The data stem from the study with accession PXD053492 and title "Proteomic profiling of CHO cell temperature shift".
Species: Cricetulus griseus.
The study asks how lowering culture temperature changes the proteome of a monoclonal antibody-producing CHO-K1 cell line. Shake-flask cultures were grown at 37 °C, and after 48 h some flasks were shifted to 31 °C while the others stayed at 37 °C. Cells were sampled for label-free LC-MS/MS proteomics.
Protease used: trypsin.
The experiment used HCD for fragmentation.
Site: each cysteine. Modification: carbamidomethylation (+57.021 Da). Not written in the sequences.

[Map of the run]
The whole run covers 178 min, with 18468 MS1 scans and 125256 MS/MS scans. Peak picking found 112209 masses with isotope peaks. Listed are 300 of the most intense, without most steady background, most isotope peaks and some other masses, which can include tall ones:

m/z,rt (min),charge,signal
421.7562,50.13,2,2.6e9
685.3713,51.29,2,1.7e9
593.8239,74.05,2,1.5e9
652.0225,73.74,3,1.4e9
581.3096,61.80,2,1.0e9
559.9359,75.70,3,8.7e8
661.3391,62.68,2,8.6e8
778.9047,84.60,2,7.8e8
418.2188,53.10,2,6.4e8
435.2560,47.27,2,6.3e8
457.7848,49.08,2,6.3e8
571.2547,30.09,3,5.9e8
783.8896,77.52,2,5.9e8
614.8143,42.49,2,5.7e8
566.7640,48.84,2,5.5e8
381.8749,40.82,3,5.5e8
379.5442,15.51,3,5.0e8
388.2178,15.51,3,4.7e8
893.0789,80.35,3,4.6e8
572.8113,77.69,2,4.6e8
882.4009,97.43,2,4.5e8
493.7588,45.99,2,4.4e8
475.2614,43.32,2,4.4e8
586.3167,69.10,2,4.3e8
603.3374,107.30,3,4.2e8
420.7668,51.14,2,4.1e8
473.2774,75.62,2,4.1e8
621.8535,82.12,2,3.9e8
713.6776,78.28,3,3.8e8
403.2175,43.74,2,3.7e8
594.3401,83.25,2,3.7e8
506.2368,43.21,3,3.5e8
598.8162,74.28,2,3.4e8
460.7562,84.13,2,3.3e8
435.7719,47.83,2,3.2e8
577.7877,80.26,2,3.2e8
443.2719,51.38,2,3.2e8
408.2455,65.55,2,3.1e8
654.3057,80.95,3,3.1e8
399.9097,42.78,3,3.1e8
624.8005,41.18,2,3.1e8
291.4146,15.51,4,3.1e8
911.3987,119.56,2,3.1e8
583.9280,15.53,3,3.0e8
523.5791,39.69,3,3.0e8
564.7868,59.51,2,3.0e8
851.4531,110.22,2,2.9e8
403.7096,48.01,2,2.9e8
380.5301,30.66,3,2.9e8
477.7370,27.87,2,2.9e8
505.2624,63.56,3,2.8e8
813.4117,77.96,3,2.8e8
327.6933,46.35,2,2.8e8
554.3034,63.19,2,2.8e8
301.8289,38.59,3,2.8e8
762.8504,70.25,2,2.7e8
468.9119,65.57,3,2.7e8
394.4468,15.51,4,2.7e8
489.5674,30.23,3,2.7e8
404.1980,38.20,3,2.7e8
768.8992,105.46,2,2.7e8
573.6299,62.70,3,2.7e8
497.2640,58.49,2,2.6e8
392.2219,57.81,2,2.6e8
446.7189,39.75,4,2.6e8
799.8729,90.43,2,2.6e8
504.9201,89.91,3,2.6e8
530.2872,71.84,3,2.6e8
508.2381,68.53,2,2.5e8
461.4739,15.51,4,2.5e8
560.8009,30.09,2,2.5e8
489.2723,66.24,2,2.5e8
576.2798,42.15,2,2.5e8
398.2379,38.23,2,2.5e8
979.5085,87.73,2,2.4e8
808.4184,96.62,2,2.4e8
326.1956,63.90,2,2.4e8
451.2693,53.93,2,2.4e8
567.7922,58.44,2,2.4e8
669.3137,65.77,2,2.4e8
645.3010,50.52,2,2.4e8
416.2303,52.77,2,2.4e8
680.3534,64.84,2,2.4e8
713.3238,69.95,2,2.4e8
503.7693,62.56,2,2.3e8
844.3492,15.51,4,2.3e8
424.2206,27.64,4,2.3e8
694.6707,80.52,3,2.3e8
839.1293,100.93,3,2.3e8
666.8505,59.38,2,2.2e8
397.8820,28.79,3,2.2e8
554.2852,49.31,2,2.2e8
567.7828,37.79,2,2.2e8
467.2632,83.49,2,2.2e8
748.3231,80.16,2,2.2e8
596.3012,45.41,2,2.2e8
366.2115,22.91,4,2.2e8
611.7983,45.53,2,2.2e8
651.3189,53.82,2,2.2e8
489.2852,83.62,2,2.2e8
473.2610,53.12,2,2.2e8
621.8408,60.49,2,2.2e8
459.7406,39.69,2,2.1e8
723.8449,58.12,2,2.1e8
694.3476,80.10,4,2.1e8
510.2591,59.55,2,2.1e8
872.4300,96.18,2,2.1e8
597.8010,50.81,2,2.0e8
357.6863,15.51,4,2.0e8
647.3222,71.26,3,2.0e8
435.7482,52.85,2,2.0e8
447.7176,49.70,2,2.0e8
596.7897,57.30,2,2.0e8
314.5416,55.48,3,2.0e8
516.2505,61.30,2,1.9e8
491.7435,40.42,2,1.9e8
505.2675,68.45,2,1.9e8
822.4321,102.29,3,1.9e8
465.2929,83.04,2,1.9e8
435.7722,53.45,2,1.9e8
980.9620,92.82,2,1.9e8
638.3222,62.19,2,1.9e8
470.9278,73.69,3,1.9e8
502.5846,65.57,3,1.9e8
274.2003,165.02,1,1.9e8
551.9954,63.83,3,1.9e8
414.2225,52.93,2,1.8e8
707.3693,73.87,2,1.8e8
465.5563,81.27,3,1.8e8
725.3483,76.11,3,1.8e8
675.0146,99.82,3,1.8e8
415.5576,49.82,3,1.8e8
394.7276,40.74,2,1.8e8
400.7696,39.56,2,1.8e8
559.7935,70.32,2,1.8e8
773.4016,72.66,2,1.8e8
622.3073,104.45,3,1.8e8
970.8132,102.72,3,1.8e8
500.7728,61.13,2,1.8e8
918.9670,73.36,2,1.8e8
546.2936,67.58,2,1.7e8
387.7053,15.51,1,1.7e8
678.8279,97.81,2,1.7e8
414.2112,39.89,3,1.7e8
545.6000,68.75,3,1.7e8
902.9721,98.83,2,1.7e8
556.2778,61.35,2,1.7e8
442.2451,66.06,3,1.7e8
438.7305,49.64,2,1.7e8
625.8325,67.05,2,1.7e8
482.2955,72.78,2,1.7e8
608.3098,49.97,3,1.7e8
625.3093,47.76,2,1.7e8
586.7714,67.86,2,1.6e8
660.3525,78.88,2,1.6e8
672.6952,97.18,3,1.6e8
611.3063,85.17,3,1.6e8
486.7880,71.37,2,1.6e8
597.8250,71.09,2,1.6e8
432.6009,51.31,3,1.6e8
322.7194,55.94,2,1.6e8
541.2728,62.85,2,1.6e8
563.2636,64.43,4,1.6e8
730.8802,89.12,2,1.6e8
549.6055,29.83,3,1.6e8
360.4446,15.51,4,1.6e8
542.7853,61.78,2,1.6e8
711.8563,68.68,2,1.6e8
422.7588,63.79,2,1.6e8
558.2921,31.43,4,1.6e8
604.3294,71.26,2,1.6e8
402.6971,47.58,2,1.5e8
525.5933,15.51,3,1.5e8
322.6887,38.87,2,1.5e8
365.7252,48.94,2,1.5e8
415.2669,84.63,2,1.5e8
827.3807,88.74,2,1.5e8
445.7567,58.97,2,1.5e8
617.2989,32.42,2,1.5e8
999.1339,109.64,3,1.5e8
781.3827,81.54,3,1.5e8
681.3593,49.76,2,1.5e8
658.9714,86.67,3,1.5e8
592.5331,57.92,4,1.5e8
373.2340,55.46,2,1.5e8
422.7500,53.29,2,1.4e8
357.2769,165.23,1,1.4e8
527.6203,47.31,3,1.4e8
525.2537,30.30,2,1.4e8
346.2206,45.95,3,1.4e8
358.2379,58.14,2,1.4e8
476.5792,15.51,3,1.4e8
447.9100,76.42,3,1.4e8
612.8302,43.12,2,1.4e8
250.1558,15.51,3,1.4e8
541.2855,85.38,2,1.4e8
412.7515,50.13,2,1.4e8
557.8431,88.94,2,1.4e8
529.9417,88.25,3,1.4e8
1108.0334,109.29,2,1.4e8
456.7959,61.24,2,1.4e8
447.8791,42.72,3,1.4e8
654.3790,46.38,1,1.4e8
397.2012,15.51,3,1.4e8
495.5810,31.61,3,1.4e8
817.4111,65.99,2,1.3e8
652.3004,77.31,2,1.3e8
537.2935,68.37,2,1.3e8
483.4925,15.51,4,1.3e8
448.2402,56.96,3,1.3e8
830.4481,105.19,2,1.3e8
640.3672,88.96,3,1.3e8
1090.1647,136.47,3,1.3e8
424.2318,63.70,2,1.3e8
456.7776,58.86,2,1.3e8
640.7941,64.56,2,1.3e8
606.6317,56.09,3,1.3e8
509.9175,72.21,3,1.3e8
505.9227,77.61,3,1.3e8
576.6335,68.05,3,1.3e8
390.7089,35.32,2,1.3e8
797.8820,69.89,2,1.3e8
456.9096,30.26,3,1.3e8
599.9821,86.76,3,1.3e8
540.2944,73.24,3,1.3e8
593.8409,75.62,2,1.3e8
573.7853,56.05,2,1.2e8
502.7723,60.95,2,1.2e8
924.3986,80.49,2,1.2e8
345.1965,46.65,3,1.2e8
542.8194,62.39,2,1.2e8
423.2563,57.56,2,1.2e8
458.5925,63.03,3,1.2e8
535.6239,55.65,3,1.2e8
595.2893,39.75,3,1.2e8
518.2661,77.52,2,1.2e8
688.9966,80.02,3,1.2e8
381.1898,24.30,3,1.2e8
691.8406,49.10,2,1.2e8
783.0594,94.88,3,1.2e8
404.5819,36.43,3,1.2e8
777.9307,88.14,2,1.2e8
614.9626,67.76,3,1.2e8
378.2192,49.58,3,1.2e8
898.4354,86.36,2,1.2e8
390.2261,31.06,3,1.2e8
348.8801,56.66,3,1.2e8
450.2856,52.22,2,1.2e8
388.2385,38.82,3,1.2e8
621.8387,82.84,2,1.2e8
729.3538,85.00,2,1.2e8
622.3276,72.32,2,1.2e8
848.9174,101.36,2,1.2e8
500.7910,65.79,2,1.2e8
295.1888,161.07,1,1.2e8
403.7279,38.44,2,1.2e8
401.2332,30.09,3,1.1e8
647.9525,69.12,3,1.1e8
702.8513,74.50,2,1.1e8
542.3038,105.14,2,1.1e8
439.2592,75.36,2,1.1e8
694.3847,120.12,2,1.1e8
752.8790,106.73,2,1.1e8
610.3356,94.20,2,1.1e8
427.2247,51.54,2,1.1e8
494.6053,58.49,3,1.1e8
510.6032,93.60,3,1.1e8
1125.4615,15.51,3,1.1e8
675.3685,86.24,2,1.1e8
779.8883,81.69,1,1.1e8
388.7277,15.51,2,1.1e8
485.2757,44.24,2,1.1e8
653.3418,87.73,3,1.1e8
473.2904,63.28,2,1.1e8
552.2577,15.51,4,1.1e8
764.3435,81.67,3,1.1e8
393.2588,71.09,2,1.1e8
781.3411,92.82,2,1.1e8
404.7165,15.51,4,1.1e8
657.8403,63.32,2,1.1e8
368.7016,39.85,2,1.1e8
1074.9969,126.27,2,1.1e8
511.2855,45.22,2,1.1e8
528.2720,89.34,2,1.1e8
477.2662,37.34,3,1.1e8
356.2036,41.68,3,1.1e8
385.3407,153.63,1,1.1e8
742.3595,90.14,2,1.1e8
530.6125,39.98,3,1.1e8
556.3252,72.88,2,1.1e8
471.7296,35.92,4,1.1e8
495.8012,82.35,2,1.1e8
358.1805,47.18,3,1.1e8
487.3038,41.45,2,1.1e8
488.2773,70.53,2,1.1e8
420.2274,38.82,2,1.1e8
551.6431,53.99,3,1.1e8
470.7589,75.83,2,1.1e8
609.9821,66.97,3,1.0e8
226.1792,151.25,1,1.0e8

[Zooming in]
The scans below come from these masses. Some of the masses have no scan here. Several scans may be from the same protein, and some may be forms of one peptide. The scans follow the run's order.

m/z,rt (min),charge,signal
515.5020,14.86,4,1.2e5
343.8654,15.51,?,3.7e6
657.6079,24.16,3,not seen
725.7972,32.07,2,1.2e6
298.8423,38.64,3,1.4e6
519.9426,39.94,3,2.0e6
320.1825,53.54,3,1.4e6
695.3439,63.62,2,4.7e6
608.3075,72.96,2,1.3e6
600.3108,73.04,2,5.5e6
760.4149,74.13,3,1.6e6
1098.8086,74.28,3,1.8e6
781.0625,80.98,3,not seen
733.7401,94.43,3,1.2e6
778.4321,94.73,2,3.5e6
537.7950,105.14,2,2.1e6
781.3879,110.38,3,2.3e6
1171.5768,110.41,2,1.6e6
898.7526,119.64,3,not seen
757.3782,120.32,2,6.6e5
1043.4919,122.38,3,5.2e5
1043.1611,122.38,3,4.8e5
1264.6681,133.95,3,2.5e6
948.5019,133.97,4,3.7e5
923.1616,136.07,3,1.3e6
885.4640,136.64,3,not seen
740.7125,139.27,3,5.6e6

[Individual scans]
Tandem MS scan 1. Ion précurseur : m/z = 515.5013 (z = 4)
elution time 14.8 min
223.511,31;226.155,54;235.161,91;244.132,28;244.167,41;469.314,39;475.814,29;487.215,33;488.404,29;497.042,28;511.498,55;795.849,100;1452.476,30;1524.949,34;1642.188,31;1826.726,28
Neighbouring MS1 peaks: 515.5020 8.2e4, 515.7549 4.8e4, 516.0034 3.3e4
Labelled peaks: none
Candidates: no peptide assigned

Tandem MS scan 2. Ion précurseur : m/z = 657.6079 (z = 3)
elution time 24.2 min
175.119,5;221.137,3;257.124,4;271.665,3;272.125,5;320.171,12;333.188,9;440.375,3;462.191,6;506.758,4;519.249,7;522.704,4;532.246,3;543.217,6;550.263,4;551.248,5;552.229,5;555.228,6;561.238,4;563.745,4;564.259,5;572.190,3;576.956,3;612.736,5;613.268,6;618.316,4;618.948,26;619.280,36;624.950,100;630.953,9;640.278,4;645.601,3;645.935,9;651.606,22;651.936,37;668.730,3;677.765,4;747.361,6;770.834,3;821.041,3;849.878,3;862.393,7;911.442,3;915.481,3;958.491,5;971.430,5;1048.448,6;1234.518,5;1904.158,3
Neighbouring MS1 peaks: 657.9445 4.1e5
Labelled peaks:
  175.119 y(1)
  333.188 y(3)
  519.249 y(5)
  618.316 y(6)
  747.361 y(7)
  862.393 y(8)
  1048.448 y(10)
  1234.518 y(12)
  221.137 b(3)^2
  462.191 b(7)^2
  555.228 b(9)^2
  612.736 b(10)^2
  320.171 b(5)-H3PO4^2
  563.745 b(10)-H3PO4^2
  770.834 b(14)-H3PO4^2
  849.878 b(16)-H3PO4^2
  624.950 precursor-H3PO4^3
  651.606 precursor-H2O^3
  651.936 precursor-NH3^3
Candidates: {"QRRES(+79.97)GEGEDEVADSAR": "95%"}
From: Leucine rich repeat containing 47 (A0A8C2M7L6)

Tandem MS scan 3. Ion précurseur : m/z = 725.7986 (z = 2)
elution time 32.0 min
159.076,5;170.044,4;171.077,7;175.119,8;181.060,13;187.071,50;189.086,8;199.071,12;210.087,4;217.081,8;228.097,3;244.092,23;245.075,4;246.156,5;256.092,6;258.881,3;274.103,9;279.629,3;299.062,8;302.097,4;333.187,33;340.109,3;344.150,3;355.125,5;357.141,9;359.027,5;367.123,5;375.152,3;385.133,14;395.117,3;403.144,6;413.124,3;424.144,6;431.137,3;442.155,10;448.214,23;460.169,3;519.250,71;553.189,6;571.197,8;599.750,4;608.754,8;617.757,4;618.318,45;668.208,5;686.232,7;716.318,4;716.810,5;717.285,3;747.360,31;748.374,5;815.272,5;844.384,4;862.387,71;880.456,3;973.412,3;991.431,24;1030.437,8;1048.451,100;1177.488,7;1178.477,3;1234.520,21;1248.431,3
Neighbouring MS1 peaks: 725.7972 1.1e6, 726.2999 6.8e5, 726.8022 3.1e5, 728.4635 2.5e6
Compared with scan 2, the neutral mass is about 520.22 Da lighter. Recurring here: that scan's y(1), y(3), y(5), y(6), y(7), y(8), y(10) and y(12).
Labelled peaks:
  175.119 y(1)
  246.156 y(2)
  333.187 y(3)
  448.214 y(4)
  519.250 y(5)
  618.318 y(6)
  747.360 y(7)
  862.387 y(8)
  991.431 y(9)
  1048.451 y(10)
  1177.488 y(11)
  1234.520 y(12)
  617.757 y(12)^2
  217.081 b(2)
  274.103 b(3)
  403.144 b(4)
  460.169 b(5)
  844.384 y(8)-H2O
  973.412 y(9)-H2O
  1030.437 y(10)-H2O
  608.754 y(12)-H2O^2
  199.071 b(2)-H2O
  256.092 b(3)-H2O
  385.133 b(4)-H2O
  442.155 b(5)-H2O
  571.197 b(6)-H2O
  686.232 b(7)-H2O
  815.272 b(8)-H2O
  189.086 a(2)
  375.152 a(4)
  717.285 precursor-NH3^2
  159.076 int SA
  187.071 int GE
  244.092 int GEG
  245.075 int ED
  302.097 int GED
  431.137 int EGED
Candidates: {"ESGEGEDEVADSAR": "99%"}
From: Leucine rich repeat containing 47 (A0A8C2M7L6)

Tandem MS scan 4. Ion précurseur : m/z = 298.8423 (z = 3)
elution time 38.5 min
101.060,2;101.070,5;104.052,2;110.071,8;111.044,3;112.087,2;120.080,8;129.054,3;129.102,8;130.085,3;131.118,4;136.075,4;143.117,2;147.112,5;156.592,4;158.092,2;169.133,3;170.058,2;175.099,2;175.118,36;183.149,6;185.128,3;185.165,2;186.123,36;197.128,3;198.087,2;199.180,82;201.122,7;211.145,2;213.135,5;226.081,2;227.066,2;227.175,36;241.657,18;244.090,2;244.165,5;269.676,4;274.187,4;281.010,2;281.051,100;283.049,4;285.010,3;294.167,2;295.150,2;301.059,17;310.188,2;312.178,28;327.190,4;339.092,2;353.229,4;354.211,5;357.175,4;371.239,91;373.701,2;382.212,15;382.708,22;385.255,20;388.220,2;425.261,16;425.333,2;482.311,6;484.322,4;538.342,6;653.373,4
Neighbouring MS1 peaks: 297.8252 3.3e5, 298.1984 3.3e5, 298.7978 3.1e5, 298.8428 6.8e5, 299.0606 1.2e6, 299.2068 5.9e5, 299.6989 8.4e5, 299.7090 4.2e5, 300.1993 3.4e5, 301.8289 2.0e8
Labelled peaks:
  175.118 y(1)
  312.178 y(2)
  156.592 y(2)^2
  425.261 y(3)
  213.135 y(3)^2
  538.342 y(4)
  269.676 y(4)^2
  653.373 y(5)
  327.190 y(5)^2
  357.175 b(3)
  158.092 y(1)-NH3
  294.167 y(2)-H2O
  295.150 y(2)-NH3
  382.212 y(6)-H2O^2
  382.708 y(6)-NH3^2
  101.070 Imm-Q
  110.071 Imm-H
  112.087 Imm-R-NH3
Candidates: {"LQDLIHR": "99%"}
From: Myotubularin-related protein 14 (Mtmr14, G3GX87)

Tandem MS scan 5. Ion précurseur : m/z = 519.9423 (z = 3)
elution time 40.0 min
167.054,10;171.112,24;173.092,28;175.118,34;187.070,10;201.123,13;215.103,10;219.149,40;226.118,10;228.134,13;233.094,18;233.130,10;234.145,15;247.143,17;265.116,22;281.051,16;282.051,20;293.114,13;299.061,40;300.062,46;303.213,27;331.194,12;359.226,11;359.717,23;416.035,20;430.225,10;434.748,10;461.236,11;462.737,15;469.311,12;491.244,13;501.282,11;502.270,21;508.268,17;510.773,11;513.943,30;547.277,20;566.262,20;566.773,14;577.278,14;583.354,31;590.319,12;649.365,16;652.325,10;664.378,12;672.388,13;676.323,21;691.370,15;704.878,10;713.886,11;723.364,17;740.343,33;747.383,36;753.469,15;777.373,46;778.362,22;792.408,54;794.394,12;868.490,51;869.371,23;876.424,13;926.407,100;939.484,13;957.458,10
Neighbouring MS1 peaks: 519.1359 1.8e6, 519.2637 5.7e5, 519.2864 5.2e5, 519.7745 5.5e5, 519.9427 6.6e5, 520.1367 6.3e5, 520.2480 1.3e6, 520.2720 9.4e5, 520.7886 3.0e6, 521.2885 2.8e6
Labelled peaks:
  175.118 y(1)
  303.213 y(2)
  868.490 y(7)
  434.748 y(7)^2
  649.365 y(11)^2
  713.886 y(12)^2
  590.319 y(10)-NH3^2
  704.878 y(12)-H2O^2
  233.094 a(2)
  513.943 precursor-H2O^3
Candidates: {"METQSIHVSELKR": "90%"}
From: TNF receptor-associated factor (Traf6, A0A8C2MM54)

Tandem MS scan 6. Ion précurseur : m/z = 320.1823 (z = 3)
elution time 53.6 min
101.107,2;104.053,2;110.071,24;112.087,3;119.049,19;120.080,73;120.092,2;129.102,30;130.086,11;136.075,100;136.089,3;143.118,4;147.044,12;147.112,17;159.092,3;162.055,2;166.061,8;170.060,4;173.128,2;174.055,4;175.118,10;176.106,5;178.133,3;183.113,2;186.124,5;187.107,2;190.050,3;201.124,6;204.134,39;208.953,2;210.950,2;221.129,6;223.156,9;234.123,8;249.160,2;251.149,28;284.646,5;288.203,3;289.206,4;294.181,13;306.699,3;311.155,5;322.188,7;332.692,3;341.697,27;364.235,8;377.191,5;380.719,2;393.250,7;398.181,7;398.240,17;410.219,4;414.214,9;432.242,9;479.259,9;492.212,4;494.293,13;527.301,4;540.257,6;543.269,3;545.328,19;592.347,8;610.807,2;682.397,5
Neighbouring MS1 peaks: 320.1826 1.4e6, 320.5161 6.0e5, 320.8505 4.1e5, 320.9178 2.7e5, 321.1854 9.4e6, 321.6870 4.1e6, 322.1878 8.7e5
Labelled peaks:
  147.112 y(1)
  204.134 y(2)
  432.242 y(4)
  545.328 y(5)
  682.397 y(6)
  341.697 y(6)^2
  398.240 y(7)^2
  414.214 b(3)
  527.301 b(4)
  129.102 y(1)-H2O
  130.086 y(1)-NH3
  186.124 y(2)-H2O
  187.107 y(2)-NH3
  332.692 y(6)-H2O^2
  249.160 a(2)
  223.156 int LH-CO
  251.149 int LH
  364.235 int LHL
  479.259 int HLLD
  101.107 Imm-K
  110.071 Imm-H
  136.075 Imm-Y
Candidates: {"YLHLLDGK": "99%"}
From: Leucine rich repeat containing 47 (A0A8C2M7L6)

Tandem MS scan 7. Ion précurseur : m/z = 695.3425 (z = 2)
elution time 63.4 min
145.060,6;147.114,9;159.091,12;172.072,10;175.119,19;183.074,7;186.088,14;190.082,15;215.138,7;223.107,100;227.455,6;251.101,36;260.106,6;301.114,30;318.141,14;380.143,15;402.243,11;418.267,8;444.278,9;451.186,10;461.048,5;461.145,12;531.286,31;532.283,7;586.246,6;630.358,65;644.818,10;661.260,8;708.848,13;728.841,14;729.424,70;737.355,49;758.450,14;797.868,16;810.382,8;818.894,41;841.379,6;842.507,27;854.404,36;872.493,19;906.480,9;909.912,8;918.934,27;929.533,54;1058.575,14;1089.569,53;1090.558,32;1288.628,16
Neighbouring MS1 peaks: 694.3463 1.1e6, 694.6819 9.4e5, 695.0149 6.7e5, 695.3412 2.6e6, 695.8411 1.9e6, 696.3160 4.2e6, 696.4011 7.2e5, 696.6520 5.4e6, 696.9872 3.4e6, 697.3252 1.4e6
Labelled peaks:
  175.119 y(1)
  402.243 y(3)
  531.286 y(4)
  630.358 y(5)
  729.424 y(6)
  842.507 y(7)
  929.533 y(8)
  1089.569 y(9)
  301.114 b(3)
  461.145 b(4)
  661.260 b(6)
  841.379 b(8)-H2O
  145.060 a(2)
Candidates: {"DGQCSLVVEQVR": "99%"}
From: Leucine rich repeat containing 47 (A0A8C2M7L6)

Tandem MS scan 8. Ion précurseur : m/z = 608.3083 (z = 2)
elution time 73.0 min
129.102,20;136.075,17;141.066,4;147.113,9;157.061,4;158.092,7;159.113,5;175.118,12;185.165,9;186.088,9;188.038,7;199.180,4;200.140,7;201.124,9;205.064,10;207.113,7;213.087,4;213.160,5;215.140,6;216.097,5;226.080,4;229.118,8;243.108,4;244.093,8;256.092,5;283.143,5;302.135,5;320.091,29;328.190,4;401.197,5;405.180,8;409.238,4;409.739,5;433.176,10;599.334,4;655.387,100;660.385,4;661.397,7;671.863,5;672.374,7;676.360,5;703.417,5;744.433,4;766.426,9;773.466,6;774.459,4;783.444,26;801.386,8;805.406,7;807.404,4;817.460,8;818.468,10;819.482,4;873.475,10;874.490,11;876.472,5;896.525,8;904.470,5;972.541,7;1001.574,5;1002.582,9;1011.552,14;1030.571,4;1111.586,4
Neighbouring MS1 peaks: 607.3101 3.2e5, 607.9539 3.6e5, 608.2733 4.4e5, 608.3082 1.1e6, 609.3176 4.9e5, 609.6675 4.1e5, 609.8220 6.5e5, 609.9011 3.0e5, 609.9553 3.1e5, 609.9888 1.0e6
Labelled peaks:
  175.118 y(1)
  655.387 y(6)
  783.444 y(7)
  896.525 y(8)
  1011.552 y(9)
  205.064 b(2)
  320.091 b(3)
  433.176 b(4)
  158.092 y(1)-NH3
  766.426 y(7)-NH3
  141.066 b(2)-CH4SO
  256.092 b(3)-CH4SO
  405.180 a(4)
Candidates: {"GM(+15.99)DLQPGNVLR": "99%"}
From: Leucine rich repeat containing 47 (A0A8C2M7L6)

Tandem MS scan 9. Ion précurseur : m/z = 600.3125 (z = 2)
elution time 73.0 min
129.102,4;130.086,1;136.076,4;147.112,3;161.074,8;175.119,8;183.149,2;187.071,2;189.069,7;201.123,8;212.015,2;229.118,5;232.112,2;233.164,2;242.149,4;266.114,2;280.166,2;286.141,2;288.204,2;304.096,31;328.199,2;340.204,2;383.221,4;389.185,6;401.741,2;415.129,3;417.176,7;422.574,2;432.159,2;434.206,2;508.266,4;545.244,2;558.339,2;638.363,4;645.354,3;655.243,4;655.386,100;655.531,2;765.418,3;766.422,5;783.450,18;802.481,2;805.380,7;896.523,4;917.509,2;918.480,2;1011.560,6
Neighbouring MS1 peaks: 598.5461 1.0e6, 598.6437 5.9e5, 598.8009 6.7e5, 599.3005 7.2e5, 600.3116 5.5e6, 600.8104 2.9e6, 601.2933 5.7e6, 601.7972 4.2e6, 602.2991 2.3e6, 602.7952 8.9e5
Against scan 8, the neutral mass is about 15.99 Da lighter. Recurring here: that scan's y(1), y(6), y(7), y(8) and y(9). Shifted by that mass: scan 8's b(2) to 189.069, b(3) to 304.096, b(4) to 417.176.
Labelled peaks:
  175.119 y(1)
  288.204 y(2)
  558.339 y(5)
  655.386 y(6)
  328.199 y(6)^2
  783.450 y(7)
  896.523 y(8)
  1011.560 y(9)
  189.069 b(2)
  304.096 b(3)
  417.176 b(4)
  545.244 b(5)
  638.363 y(6)-NH3
  766.422 y(7)-NH3
  161.074 a(2)
  389.185 a(4)
  201.123 int DL-CO
  229.118 int DL
  242.149 int LQ
Candidates: {"GMDLQPGNVLR": "99%"}
From: Leucine rich repeat containing 47 (A0A8C2M7L6)

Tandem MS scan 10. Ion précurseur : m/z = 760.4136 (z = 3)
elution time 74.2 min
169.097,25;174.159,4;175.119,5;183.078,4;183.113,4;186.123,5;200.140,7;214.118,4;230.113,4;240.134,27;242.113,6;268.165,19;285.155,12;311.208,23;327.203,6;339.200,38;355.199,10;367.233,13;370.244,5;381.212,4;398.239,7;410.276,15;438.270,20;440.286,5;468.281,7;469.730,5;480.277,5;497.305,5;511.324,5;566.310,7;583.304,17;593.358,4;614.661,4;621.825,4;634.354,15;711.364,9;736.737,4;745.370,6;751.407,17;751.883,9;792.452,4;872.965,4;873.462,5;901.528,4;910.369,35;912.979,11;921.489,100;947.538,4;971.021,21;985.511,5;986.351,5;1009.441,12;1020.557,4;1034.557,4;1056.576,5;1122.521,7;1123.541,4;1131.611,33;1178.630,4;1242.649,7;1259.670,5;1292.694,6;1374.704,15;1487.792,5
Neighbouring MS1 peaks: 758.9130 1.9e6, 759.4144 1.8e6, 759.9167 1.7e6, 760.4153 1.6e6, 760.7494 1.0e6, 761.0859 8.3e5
Labelled peaks:
  634.354 y(5)
  947.538 y(8)
  1034.557 y(9)
  1131.611 y(10)
  566.310 y(10)^2
  1259.670 y(11)
  1374.704 y(12)
  1487.792 y(13)
  872.965 y(16)^2
  921.489 y(17)^2
  971.021 y(18)^2
  736.737 y(21)^3
  169.097 b(2)
  240.134 b(3)
  339.200 b(4)
  438.270 b(5)
  792.452 b(9)
  1020.557 b(11)
  1242.649 y(11)-NH3
  621.825 y(11)-NH3^2
  912.979 y(17)-NH3^2
  311.208 a(4)
  410.276 a(5)
  242.113 int PGS
  268.165 int PAV
  355.199 int PGSL
  367.233 int PAVV
  468.281 int PGSLI
  583.304 int PGSLID
  873.462 y(16)^2 iso1
Candidates: {"APAVVPGSLIDQPSGQKPNYIK": "99%"}
From: Protein SEC13 homolog (Sec13, G3GX44)

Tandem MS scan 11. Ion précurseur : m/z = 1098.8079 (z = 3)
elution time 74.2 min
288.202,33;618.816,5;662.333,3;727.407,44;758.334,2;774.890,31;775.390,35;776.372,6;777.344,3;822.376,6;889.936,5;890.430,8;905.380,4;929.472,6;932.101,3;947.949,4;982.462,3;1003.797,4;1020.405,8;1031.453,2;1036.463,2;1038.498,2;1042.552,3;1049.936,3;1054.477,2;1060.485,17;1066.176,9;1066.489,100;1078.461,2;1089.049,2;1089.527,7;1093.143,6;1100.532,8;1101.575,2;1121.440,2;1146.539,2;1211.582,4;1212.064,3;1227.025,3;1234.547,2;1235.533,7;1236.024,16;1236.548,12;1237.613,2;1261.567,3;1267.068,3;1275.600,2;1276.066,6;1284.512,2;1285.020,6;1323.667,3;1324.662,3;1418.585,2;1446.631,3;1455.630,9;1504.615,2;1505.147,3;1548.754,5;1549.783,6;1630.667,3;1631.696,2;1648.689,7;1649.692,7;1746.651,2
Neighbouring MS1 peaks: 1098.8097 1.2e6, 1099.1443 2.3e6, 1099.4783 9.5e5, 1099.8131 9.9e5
Labelled peaks:
  288.202 y(2)
  727.407 y(6)
  929.472 y(8)
  1042.552 y(9)
  618.816 y(11)^2
  1323.667 y(12)
  662.333 y(12)^2
  1548.754 y(15)
  774.890 y(15)^2
  889.936 y(17)^2
  905.380 b(8)
  1020.405 b(9)
  1121.440 b(10)
  1234.547 b(11)
  1746.651 b(15)
  1284.512 b(24)^2
  1038.498 y(20)-H3PO4^2
  1146.539 y(22)-H3PO4^2
  1275.600 y(24)-H3PO4^2
  758.334 b(7)-H2O
  1418.585 b(13)-H3PO4
  1648.689 b(15)-H3PO4
  1235.533 b(24)-H3PO4^2
  1093.143 precursor-NH3^3
  775.390 y(15)^2 iso1
  890.430 y(17)^2 iso1
  1285.020 b(24)^2 iso1
  1324.662 y(12) iso1
  1649.692 b(15)-H3PO4 iso1
Candidates: {"STSENKEEDTLS(+79.97)DTEPGASHGLSDPNLDLR": "95%"}
From: Leucine rich repeat containing 47 (A0A8C2M7L6)

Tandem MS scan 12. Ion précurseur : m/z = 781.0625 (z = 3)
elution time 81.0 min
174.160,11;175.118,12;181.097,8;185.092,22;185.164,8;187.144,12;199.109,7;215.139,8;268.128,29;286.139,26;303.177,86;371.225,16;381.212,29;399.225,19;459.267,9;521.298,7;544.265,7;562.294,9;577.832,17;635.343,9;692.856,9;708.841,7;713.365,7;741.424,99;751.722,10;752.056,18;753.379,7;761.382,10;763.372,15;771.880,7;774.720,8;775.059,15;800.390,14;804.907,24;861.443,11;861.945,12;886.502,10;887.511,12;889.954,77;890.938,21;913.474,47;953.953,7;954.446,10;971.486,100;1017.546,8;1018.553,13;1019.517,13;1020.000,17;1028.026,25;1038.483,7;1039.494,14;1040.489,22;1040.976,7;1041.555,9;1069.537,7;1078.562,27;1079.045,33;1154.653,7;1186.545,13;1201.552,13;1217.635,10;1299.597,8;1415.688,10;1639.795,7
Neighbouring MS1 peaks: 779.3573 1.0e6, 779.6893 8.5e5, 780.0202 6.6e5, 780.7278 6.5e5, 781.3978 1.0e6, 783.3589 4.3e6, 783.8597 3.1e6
Labelled peaks: none
Candidates: none found

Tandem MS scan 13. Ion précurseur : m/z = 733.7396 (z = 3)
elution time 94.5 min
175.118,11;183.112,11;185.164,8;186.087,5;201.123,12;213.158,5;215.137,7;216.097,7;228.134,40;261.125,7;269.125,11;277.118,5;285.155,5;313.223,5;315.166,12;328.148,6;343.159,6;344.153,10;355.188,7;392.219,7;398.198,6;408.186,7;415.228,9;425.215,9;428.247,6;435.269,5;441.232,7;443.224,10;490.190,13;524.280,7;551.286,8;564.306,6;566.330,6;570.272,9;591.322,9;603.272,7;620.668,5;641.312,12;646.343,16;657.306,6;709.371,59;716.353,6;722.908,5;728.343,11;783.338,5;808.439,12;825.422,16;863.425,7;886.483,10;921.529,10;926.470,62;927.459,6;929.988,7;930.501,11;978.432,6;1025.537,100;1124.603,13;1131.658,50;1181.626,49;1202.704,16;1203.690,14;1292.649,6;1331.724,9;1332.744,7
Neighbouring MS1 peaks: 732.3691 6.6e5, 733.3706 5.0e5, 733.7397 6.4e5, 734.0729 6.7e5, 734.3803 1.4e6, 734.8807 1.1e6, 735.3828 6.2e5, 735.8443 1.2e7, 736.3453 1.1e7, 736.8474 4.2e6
Labelled peaks:
  175.118 y(1)
  709.371 y(6)
  355.188 y(6)^2
  808.439 y(7)
  921.529 y(8)
  1131.658 y(10)
  566.330 y(10)^2
  1202.704 y(11)
  1331.724 y(12)
  722.908 y(13)^2
  886.483 y(16)^2
  929.988 y(17)^2
  228.134 b(3)
  428.247 b(5)
  328.148 int PTE
  441.232 int PTEL
  570.272 int PTELE
  641.312 int PTELEA
Candidates: {"GAVISPTELEAPILVPHTAQR": "99%"}
From: Vacuolar protein sorting-associated protein 52 homolog (Vps52, A0A8C2M3P1)
Probable co-eluting peptide: GTQGVVTNFEIFR (2+), giving b(4) 344.153, y(3) 435.269, b(5) 443.224, y(6) 825.422, y(7) 926.470, y(8) 1025.537, y(9) 1124.603, y(10) 1181.626

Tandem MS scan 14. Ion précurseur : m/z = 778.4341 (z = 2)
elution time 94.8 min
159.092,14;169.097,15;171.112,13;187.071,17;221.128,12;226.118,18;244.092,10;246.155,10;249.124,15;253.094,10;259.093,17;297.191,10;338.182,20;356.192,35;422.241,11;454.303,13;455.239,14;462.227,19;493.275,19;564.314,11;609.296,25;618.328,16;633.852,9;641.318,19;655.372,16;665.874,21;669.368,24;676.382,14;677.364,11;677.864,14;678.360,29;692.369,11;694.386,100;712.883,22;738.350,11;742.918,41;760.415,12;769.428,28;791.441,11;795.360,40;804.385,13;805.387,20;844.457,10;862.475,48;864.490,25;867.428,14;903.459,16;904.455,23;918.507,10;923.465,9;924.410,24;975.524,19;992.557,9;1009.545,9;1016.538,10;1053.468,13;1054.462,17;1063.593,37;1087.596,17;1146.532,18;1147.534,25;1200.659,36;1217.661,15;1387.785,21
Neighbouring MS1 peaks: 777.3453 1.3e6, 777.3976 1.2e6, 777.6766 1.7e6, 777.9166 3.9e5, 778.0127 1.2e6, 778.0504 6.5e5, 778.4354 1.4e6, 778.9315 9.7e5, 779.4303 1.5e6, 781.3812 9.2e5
Labelled peaks:
  356.192 y(3)
  694.386 y(6)
  864.490 y(8)
  992.557 y(9)
  1063.593 y(10)
  665.874 y(13)^2
  1387.785 y(14)
  742.918 y(15)^2
  169.097 b(2)
  226.118 b(3)
  493.275 b(6)
  564.314 b(7)
  692.369 b(8)
  862.475 b(10)
  1087.596 b(12)
  1200.659 b(13)
  669.368 b(14)^2
  712.883 b(15)^2
  338.182 y(3)-H2O
  676.382 y(6)-H2O
  677.364 y(6)-NH3
  975.524 y(9)-NH3
  844.457 b(10)-H2O
  769.428 precursor-H2O^2
  171.112 int GL
  422.241 int PGPGL
Candidates: {"APGPGLAQGLPQLHSL": "99%"}
From: Leucine rich repeat containing 47 (A0A8C2M7L6)

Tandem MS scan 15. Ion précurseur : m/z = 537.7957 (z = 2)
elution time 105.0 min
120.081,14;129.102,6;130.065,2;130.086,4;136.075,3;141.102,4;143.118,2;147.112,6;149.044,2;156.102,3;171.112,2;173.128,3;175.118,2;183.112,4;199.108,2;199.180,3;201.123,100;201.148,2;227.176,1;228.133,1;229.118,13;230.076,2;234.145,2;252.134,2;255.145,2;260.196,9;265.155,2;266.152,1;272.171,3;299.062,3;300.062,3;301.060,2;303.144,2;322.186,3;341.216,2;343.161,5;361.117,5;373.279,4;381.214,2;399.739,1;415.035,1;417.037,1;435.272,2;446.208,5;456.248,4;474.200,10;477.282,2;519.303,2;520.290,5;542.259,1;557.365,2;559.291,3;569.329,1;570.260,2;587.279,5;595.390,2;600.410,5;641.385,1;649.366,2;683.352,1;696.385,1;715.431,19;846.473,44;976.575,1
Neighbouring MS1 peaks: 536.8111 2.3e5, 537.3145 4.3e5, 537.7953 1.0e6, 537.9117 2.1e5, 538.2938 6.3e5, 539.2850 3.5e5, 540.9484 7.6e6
Labelled peaks:
  147.112 y(1)
  260.196 y(2)
  373.279 y(3)
  600.410 y(5)
  715.431 y(6)
  846.473 y(7)
  229.118 b(2)
  129.102 y(1)-H2O
  130.086 y(1)-NH3
  201.123 a(2)
  199.180 int LI-CO
  227.176 int LI
  228.133 int NL
  230.076 int DN
  341.216 int NLI
  343.161 int DNL
  361.117 int MDN
  474.200 int IMDN
Candidates: {"DIMDNLILK": "99%"}
From: Leucine rich repeat containing 47 (A0A8C2M7L6)

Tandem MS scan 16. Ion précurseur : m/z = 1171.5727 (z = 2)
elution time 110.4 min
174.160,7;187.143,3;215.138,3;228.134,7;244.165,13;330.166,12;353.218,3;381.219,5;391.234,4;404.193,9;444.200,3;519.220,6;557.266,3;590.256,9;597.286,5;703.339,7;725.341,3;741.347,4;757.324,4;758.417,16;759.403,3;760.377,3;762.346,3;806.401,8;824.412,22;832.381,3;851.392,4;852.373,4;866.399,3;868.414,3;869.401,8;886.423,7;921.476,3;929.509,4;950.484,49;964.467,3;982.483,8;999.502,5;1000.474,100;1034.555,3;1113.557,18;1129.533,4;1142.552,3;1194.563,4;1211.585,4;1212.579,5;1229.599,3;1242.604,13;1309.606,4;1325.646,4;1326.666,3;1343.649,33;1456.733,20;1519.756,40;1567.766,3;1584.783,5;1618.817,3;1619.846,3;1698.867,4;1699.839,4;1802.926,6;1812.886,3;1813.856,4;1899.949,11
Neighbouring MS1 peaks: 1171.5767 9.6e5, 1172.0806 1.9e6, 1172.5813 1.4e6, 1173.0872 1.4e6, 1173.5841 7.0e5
Labelled peaks:
  244.165 y(2)
  404.193 y(3)
  519.220 y(4)
  590.256 y(5)
  703.339 y(6)
  832.381 y(7)
  1000.474 y(9)
  1113.557 y(10)
  1242.604 y(11)
  1343.649 y(12)
  1456.733 y(13)
  1584.783 y(14)
  1812.886 y(16)
  215.138 b(2)
  330.166 b(3)
  886.423 b(8)
  999.502 b(9)
  1229.599 b(11)
  1567.766 y(14)-NH3
  741.347 b(7)-NH3
  868.414 b(8)-H2O
  869.401 b(8)-NH3
  982.483 b(9)-NH3
  1211.585 b(11)-H2O
  1212.579 b(11)-NH3
  1325.646 b(12)-NH3
  187.143 a(2)
  597.286 int PAELAD
Candidates: {"TLDLSNNQLTEIPAELADCPK": "99%"}
From: Leucine rich repeat containing 47 (A0A8C2M7L6)
Probable co-eluting peptide: VQTDPPSVPICDLYPNGVFPK (2+), giving b(2) 228.134, y(3) 391.234, b(7) 725.341, y(7) 758.417, b(8) 824.412, y(8) 921.476, b(10) 1034.555, b(12) 1309.606, y(13) 1519.756, y(14) 1618.817

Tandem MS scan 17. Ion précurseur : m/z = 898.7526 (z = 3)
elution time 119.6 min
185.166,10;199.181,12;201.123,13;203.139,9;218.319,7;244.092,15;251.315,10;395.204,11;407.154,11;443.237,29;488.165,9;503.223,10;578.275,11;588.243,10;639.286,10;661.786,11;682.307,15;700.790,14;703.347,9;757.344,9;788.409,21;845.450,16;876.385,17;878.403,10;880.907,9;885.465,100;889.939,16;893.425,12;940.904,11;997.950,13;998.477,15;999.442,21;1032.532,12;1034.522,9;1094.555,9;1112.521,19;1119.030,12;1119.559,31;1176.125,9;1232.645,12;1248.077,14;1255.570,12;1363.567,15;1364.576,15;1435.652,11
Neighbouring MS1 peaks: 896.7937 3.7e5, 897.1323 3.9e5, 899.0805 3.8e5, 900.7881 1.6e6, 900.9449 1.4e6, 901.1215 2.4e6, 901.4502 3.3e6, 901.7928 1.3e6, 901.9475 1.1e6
Labelled peaks:
  578.275 y(5)
  788.409 y(7)
  885.465 y(8)
  443.237 y(8)^2
  1032.532 y(9)
  1119.559 y(10)
  1232.645 y(11)
  244.092 b(2)
  407.154 b(3)
  876.385 b(7)
  201.123 int IS
Candidates: {"ENYPCLVDAEGDVISFPPITNSEK": "90%"}
From: Leucine rich repeat containing 47 (A0A8C2M7L6)

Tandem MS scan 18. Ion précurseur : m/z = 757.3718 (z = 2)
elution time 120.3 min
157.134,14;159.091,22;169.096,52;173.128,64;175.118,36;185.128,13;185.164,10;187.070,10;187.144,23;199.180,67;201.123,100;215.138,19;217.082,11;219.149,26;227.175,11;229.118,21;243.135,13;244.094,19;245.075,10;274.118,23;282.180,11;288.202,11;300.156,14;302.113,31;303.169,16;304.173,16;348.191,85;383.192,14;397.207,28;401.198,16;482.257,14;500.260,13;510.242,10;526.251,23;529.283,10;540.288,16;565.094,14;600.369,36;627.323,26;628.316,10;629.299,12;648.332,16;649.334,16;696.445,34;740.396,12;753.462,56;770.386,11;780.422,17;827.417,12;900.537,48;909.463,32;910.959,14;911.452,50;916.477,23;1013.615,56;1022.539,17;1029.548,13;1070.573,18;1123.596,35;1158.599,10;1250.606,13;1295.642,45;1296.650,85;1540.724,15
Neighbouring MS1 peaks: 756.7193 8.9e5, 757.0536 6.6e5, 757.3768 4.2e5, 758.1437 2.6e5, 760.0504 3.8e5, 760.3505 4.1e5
Labelled peaks:
  175.118 y(1)
  288.202 y(2)
  780.422 y(6)
  909.463 y(7)
  1022.539 y(8)
  1123.596 y(9)
  187.070 b(2)
  244.094 b(3)
  627.323 y(10)-NH3^2
Candidates: {"DAGFTLEDIYTLR": "90%"}
From: Myotubularin-related protein 14 (Mtmr14, G3GX87)
Probable co-eluting peptide: ALDTVLFGPPLLTR (2+), giving b(2) 185.128, b(3) 300.156, b(4) 401.198, y(7) 753.462, y(9) 1013.615

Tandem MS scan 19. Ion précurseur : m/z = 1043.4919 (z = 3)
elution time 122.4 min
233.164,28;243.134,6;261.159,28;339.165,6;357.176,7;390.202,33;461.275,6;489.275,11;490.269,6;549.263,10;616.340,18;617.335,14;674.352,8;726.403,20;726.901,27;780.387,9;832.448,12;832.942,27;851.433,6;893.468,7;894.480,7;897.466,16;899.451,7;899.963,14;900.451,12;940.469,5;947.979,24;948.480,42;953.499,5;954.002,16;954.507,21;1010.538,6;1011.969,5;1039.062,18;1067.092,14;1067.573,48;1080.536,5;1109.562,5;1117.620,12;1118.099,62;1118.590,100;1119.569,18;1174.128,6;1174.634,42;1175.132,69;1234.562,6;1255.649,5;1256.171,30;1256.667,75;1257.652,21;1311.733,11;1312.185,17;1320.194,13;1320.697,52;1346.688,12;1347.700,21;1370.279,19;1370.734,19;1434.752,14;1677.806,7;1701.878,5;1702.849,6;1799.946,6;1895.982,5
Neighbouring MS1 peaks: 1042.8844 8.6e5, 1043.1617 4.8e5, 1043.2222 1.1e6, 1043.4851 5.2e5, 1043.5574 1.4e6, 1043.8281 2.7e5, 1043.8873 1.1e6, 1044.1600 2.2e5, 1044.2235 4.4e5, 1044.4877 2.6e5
Labelled peaks:
  780.387 y(6)
  893.468 y(7)
  1346.688 y(12)
  851.433 y(15)^2
  899.963 y(16)^2
  948.480 y(17)^2
  1174.634 y(10)-H2O
Candidates: {"AAASAEAGSTASSGNPPPQ(+0.98)EPGLGELLEEFSR": "15%", "AAASAEAGSTASSGNPPPQEPGLGELLEEFSR with an M+1 precursor": "15%", "AAASAEAGSTASSGN(+0.98)PPPQEPGLGELLEEFSR": "5%", "none of these": "65%"}
From: Myotubularin-related protein 14 (Mtmr14, G3GX87), if the peptide is right

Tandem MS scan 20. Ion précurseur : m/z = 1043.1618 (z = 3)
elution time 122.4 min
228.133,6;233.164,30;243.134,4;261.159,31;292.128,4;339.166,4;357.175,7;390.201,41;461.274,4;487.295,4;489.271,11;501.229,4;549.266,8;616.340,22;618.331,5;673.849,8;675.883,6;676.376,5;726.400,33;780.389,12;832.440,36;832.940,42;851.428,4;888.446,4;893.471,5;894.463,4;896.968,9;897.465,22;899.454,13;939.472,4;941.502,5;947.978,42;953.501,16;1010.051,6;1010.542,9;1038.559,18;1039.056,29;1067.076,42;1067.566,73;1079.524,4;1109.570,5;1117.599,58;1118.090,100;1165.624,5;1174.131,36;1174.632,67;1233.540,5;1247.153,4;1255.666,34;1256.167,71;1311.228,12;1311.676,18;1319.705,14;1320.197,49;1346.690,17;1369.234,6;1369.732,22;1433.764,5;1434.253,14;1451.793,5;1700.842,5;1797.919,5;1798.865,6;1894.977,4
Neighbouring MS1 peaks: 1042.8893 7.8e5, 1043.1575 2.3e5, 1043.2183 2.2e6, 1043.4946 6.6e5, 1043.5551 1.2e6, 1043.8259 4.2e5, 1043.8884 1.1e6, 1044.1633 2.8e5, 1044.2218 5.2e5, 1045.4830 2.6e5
Labelled peaks:
  780.389 y(6)
  893.471 y(7)
  1079.524 y(9)
  1346.690 y(12)
  673.849 y(12)^2
  1700.842 y(15)
  1797.919 y(16)
  899.454 y(16)^2
  947.978 y(17)^2
  501.229 b(6)
  1233.540 b(15)
  939.472 y(17)-NH3^2
Candidates: {"AAASAEAGSTASSGNPPPQEPGLGELLEEFSR": "90%"}
From: Myotubularin-related protein 14 (Mtmr14, G3GX87)
Probable co-eluting peptide: FLEVQYLTGGLIEPDTPGRVPLDEALQR (3+), giving b(2) 261.159, b(3) 390.201, y(4) 487.295, b(4) 489.271, y(5) 616.340, y(8) 941.502, y(13) 1451.793

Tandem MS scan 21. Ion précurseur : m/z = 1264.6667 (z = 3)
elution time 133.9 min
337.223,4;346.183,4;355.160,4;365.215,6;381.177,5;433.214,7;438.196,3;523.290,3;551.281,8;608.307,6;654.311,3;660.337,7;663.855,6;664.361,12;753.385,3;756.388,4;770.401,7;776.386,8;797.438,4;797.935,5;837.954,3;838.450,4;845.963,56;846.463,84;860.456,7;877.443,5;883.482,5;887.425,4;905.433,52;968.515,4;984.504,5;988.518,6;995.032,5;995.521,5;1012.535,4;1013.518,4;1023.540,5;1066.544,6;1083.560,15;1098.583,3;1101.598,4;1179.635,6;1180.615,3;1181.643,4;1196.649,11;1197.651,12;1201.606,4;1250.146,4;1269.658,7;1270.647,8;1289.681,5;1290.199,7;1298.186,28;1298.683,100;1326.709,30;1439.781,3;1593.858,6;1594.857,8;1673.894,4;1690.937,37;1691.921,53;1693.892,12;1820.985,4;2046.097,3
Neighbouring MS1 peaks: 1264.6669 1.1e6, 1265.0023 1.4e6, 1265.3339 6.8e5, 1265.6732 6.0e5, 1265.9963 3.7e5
Labelled peaks:
  346.183 y(3)
  433.214 y(4)
  660.337 y(6)
  860.456 y(8)
  988.518 y(9)
  1101.598 y(10)
  1326.709 y(12)
  663.855 y(12)^2
  1439.781 y(13)
  1593.858 y(15)
  797.438 y(15)^2
  1690.937 y(16)
  845.963 y(16)^2
  1298.186 y(26)^2
  770.401 b(8)
  883.482 b(9)
  1012.535 b(10)
  1083.560 b(11)
  1196.649 b(12)
  756.388 y(7)-NH3
  1673.894 y(16)-NH3
  1289.681 y(26)-NH3^2
  1594.857 y(32)-H2O^2
  753.385 b(8)-NH3
  995.521 b(10)-NH3
  1066.544 b(11)-NH3
  1179.635 b(12)-NH3
  355.160 int GPAE
  365.215 int LPPG
  381.177 int PPGE
  438.196 int PPGEG
  551.281 int PPGEGL
  664.361 y(12)^2 iso1
  797.935 y(15)^2 iso1
  846.463 y(16)^2 iso1
  1197.651 b(12) iso1
  1298.683 y(26)^2 iso1
Candidates: {"VLDLSGNALEALPPGEGLGPAEPPGLPQLQSLNLSGNR with an M+1 precursor": "45%", "none of these": "55%"}
From: Leucine rich repeat containing 47 (A0A8C2M7L6), if the peptide is right

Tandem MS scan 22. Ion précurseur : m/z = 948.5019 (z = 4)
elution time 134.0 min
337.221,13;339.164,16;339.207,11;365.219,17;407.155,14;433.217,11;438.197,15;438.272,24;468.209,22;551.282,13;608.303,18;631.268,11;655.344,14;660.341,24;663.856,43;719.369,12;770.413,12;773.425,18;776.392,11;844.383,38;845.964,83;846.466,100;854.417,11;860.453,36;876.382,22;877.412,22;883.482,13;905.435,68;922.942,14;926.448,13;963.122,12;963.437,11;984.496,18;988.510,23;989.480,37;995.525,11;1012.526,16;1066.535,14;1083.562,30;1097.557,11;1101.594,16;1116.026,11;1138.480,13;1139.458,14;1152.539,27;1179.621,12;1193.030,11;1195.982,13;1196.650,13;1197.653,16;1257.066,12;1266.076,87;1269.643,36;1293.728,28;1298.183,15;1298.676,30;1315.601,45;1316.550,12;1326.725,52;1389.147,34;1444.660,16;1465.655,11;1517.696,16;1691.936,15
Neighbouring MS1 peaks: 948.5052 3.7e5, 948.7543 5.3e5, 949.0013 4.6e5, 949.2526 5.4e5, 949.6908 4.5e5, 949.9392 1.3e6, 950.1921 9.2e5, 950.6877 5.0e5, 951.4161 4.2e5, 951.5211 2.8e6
Labelled peaks:
  433.217 y(4)
  660.341 y(6)
  773.425 y(7)
  860.453 y(8)
  988.510 y(9)
  1101.594 y(10)
  1326.725 y(12)
  663.856 y(12)^2
  845.964 y(16)^2
  1298.183 y(26)^2
  770.413 b(8)
  883.482 b(9)
  1012.526 b(10)
  1083.562 b(11)
  1196.650 b(12)
  1293.728 b(13)
  655.344 y(12)-NH3^2
  1066.535 b(11)-NH3
  1179.621 b(12)-NH3
  365.219 int LPPG
  438.197 int PPGEG
  551.282 int PPGEGL
  846.466 y(16)^2 iso1
  1197.653 b(12) iso1
  1298.676 y(26)^2 iso1
Candidates: {"VLDLSGNALEALPPGEGLGPAEPPGLPQLQSLNLSGNR": "90%"}
From: Leucine rich repeat containing 47 (A0A8C2M7L6)

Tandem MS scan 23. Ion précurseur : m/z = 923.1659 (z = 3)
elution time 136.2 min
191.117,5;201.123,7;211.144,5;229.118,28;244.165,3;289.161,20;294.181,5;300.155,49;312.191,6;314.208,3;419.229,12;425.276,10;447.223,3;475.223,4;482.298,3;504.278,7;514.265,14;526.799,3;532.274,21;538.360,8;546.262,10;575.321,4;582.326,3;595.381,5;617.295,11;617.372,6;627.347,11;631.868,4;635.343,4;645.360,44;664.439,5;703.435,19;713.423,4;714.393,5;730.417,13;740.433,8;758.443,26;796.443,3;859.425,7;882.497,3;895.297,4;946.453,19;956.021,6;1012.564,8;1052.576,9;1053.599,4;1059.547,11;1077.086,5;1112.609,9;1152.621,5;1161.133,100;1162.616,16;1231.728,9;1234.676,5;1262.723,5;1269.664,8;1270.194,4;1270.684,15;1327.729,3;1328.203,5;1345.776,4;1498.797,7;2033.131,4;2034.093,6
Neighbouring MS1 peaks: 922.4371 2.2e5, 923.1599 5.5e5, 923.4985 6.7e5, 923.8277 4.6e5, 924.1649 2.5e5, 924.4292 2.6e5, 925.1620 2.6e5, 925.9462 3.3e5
Labelled peaks:
  289.161 y(2)
  475.223 y(4)
  546.262 y(5)
  617.295 y(6)
  859.425 y(8)
  946.453 y(9)
  1059.547 y(10)
  1269.664 y(12)
  635.343 y(12)^2
  882.497 y(17)^2
  956.021 y(18)^2
  1012.564 y(19)^2
  1077.086 y(20)^2
  1112.609 y(21)^2
  1161.133 y(22)^2
  1234.676 y(23)^2
  1270.194 y(24)^2
  229.118 b(2)
  300.155 b(3)
  447.223 b(4)
  1498.797 b(14)
  1152.621 y(22)-NH3^2
  201.123 a(2)
  419.229 a(4)
  211.144 int LP
  314.208 int LLS
  714.393 int PAELFR
Candidates: {"LDAFPAELFRPGALPLLSELAAADNR": "99%"}
From: Leucine rich repeat containing 47 (A0A8C2M7L6)

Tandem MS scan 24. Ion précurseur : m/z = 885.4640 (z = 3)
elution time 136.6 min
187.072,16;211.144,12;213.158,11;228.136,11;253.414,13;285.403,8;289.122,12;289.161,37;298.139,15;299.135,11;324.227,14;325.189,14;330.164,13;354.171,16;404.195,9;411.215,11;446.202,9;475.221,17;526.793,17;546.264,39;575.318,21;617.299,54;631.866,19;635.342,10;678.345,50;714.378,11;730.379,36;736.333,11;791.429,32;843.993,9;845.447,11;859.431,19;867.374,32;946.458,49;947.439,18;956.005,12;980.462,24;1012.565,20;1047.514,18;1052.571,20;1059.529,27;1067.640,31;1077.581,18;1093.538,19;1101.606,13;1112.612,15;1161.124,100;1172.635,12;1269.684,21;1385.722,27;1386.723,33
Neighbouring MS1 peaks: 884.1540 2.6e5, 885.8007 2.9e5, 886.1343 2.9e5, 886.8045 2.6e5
Compared with scan 23, the neutral mass is about 113.11 Da lighter. The peaks in common include that scan's y(8), y(9), y(10), y(12), y(12)^2, y(19)^2, y(21)^2 and y(22)^2.
Labelled peaks:
  289.161 y(2)
  404.195 y(3)
  475.221 y(4)
  546.264 y(5)
  617.299 y(6)
  730.379 y(7)
  859.431 y(8)
  946.458 y(9)
  1059.529 y(10)
  1172.635 y(11)
  1269.684 y(12)
  635.342 y(12)^2
  1012.565 y(19)^2
  1112.612 y(21)^2
  1161.124 y(22)^2
  187.072 b(2)
  1047.514 b(9)
  1385.722 b(13)
  211.144 int LP
  298.139 int PAE
  324.227 int LPL
  330.164 int LSE
  1386.723 b(13) iso1
Candidates: {"DAFPAELFRPGALPLLSELAAADNR": "99%"}
From: Leucine rich repeat containing 47 (A0A8C2M7L6)

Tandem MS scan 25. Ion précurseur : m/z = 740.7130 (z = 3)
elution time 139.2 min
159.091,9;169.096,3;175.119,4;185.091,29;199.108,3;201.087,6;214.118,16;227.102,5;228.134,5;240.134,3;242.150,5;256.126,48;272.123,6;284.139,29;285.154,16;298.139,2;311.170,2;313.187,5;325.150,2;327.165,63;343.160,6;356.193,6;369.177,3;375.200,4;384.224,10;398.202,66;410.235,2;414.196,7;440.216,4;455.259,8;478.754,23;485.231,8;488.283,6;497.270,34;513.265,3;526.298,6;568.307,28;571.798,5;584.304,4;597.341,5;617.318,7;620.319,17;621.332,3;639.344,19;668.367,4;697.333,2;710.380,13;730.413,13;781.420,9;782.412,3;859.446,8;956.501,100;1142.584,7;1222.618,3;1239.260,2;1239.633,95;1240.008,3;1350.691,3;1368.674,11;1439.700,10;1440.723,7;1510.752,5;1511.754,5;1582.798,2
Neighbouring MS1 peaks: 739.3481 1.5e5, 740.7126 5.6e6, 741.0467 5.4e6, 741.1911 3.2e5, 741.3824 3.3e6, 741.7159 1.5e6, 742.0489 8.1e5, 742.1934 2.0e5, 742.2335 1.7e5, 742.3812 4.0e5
Labelled peaks:
  175.119 y(1)
  375.200 y(3)
  488.283 y(4)
  617.318 y(5)
  730.413 y(6)
  859.446 y(7)
  956.501 y(8)
  478.754 y(8)^2
  1142.584 y(9)
  571.798 y(9)^2
  1239.633 y(10)
  620.319 y(10)^2
  1368.674 y(11)
  1439.700 y(12)
  1510.752 y(13)
  185.091 b(2)
  256.126 b(3)
  327.165 b(4)
  398.202 b(5)
  497.270 b(6)
  568.307 b(7)
  639.344 b(8)
  710.380 b(9)
  781.420 b(10)
  1222.618 y(10)-NH3
  621.332 b(8)-H2O
  228.134 a(3)
  199.108 int EP-CO
  201.087 int AE
  214.118 int AAA
  227.102 int EP
  242.150 int AAV
  272.123 int AAE
  284.139 int PW
  285.154 int AAAA
  298.139 int AEP
  313.187 int AAAV
  343.160 int AAAE
  369.177 int AAEP
  159.091 Imm-W
  1511.754 y(13) iso1
Candidates: {"(+42.01)-AAAAAVAAAAAEPWPELELAER": "99%"}
From: Leucine rich repeat containing 47 (A0A8C2M7L6)

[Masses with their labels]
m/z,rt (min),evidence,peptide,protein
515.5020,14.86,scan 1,unknown,-
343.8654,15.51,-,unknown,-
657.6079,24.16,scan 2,QRRES(+79.97)GEGEDEVADSAR,Leucine rich repeat containing 47 (A0A8C2M7L6)
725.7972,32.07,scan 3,ESGEGEDEVADSAR,Leucine rich repeat containing 47 (A0A8C2M7L6)
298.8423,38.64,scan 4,LQDLIHR,Mtmr14
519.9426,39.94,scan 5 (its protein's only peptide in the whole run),METQSIHVSELKR,Traf6 (rests on one peptide)
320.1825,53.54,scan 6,YLHLLDGK,Leucine rich repeat containing 47 (A0A8C2M7L6)
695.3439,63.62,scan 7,DGQCSLVVEQVR,Leucine rich repeat containing 47 (A0A8C2M7L6)
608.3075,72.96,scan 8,GM(+15.99)DLQPGNVLR,Leucine rich repeat containing 47 (A0A8C2M7L6)
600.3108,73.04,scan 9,GMDLQPGNVLR,Leucine rich repeat containing 47 (A0A8C2M7L6)
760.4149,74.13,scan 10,APAVVPGSLIDQPSGQKPNYIK,Sec13
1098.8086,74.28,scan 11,STSENKEEDTLS(+79.97)DTEPGASHGLSDPNLDLR,Leucine rich repeat containing 47 (A0A8C2M7L6)
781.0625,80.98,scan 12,unknown,-
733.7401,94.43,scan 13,GAVISPTELEAPILVPHTAQR,Vps52
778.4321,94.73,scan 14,APGPGLAQGLPQLHSL,Leucine rich repeat containing 47 (A0A8C2M7L6)
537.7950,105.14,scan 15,DIMDNLILK,Leucine rich repeat containing 47 (A0A8C2M7L6)
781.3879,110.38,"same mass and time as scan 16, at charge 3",TLDLSNNQLTEIPAELADCPK,Leucine rich repeat containing 47 (A0A8C2M7L6)
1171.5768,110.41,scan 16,TLDLSNNQLTEIPAELADCPK,Leucine rich repeat containing 47 (A0A8C2M7L6)
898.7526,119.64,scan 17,ENYPCLVDAEGDVISFPPITNSEK,Leucine rich repeat containing 47 (A0A8C2M7L6)
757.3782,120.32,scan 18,DAGFTLEDIYTLR,Mtmr14
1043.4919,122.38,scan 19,AAASAEAGSTASSGNPPPQ(+0.98)EPGLGELLEEFSR (only a guess),"Mtmr14, if the peptide is right"
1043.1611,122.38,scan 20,AAASAEAGSTASSGNPPPQEPGLGELLEEFSR,Mtmr14
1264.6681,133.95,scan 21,VLDLSGNALEALPPGEGLGPAEPPGLPQLQSLNLSGNR with an M+1 precursor (only a guess),"Leucine rich repeat containing 47 (A0A8C2M7L6), if the peptide is right"
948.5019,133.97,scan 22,VLDLSGNALEALPPGEGLGPAEPPGLPQLQSLNLSGNR,Leucine rich repeat containing 47 (A0A8C2M7L6)
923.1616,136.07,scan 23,LDAFPAELFRPGALPLLSELAAADNR,Leucine rich repeat containing 47 (A0A8C2M7L6)
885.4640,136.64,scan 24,DAFPAELFRPGALPLLSELAAADNR,Leucine rich repeat containing 47 (A0A8C2M7L6)
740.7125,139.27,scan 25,(+42.01)-AAAAAVAAAAAEPWPELELAER,Leucine rich repeat containing 47 (A0A8C2M7L6)

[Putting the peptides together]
- Scans 2, 3, 6, 7, 8, 9, 11, 14, 15, 16, 17, 22, 23, 24 and 25: 14 peptides of Leucine rich repeat containing 47 (A0A8C2M7L6). These scans cover residues 58-79, 126-141, 164-201, 226-251, 267-287, 348-364, 401-411, 496-527, 552-560, 567-596 and 600-611 of its 640 residues. Scan 21 may belong here too.
- Scans 4, 18 and 20: 3 peptides of Myotubularin-related protein 14 (Mtmr14, G3GX87). These scans cover residues 6-37, 112-118 and 418-430 of its 648 residues. Scan 19 may belong here too.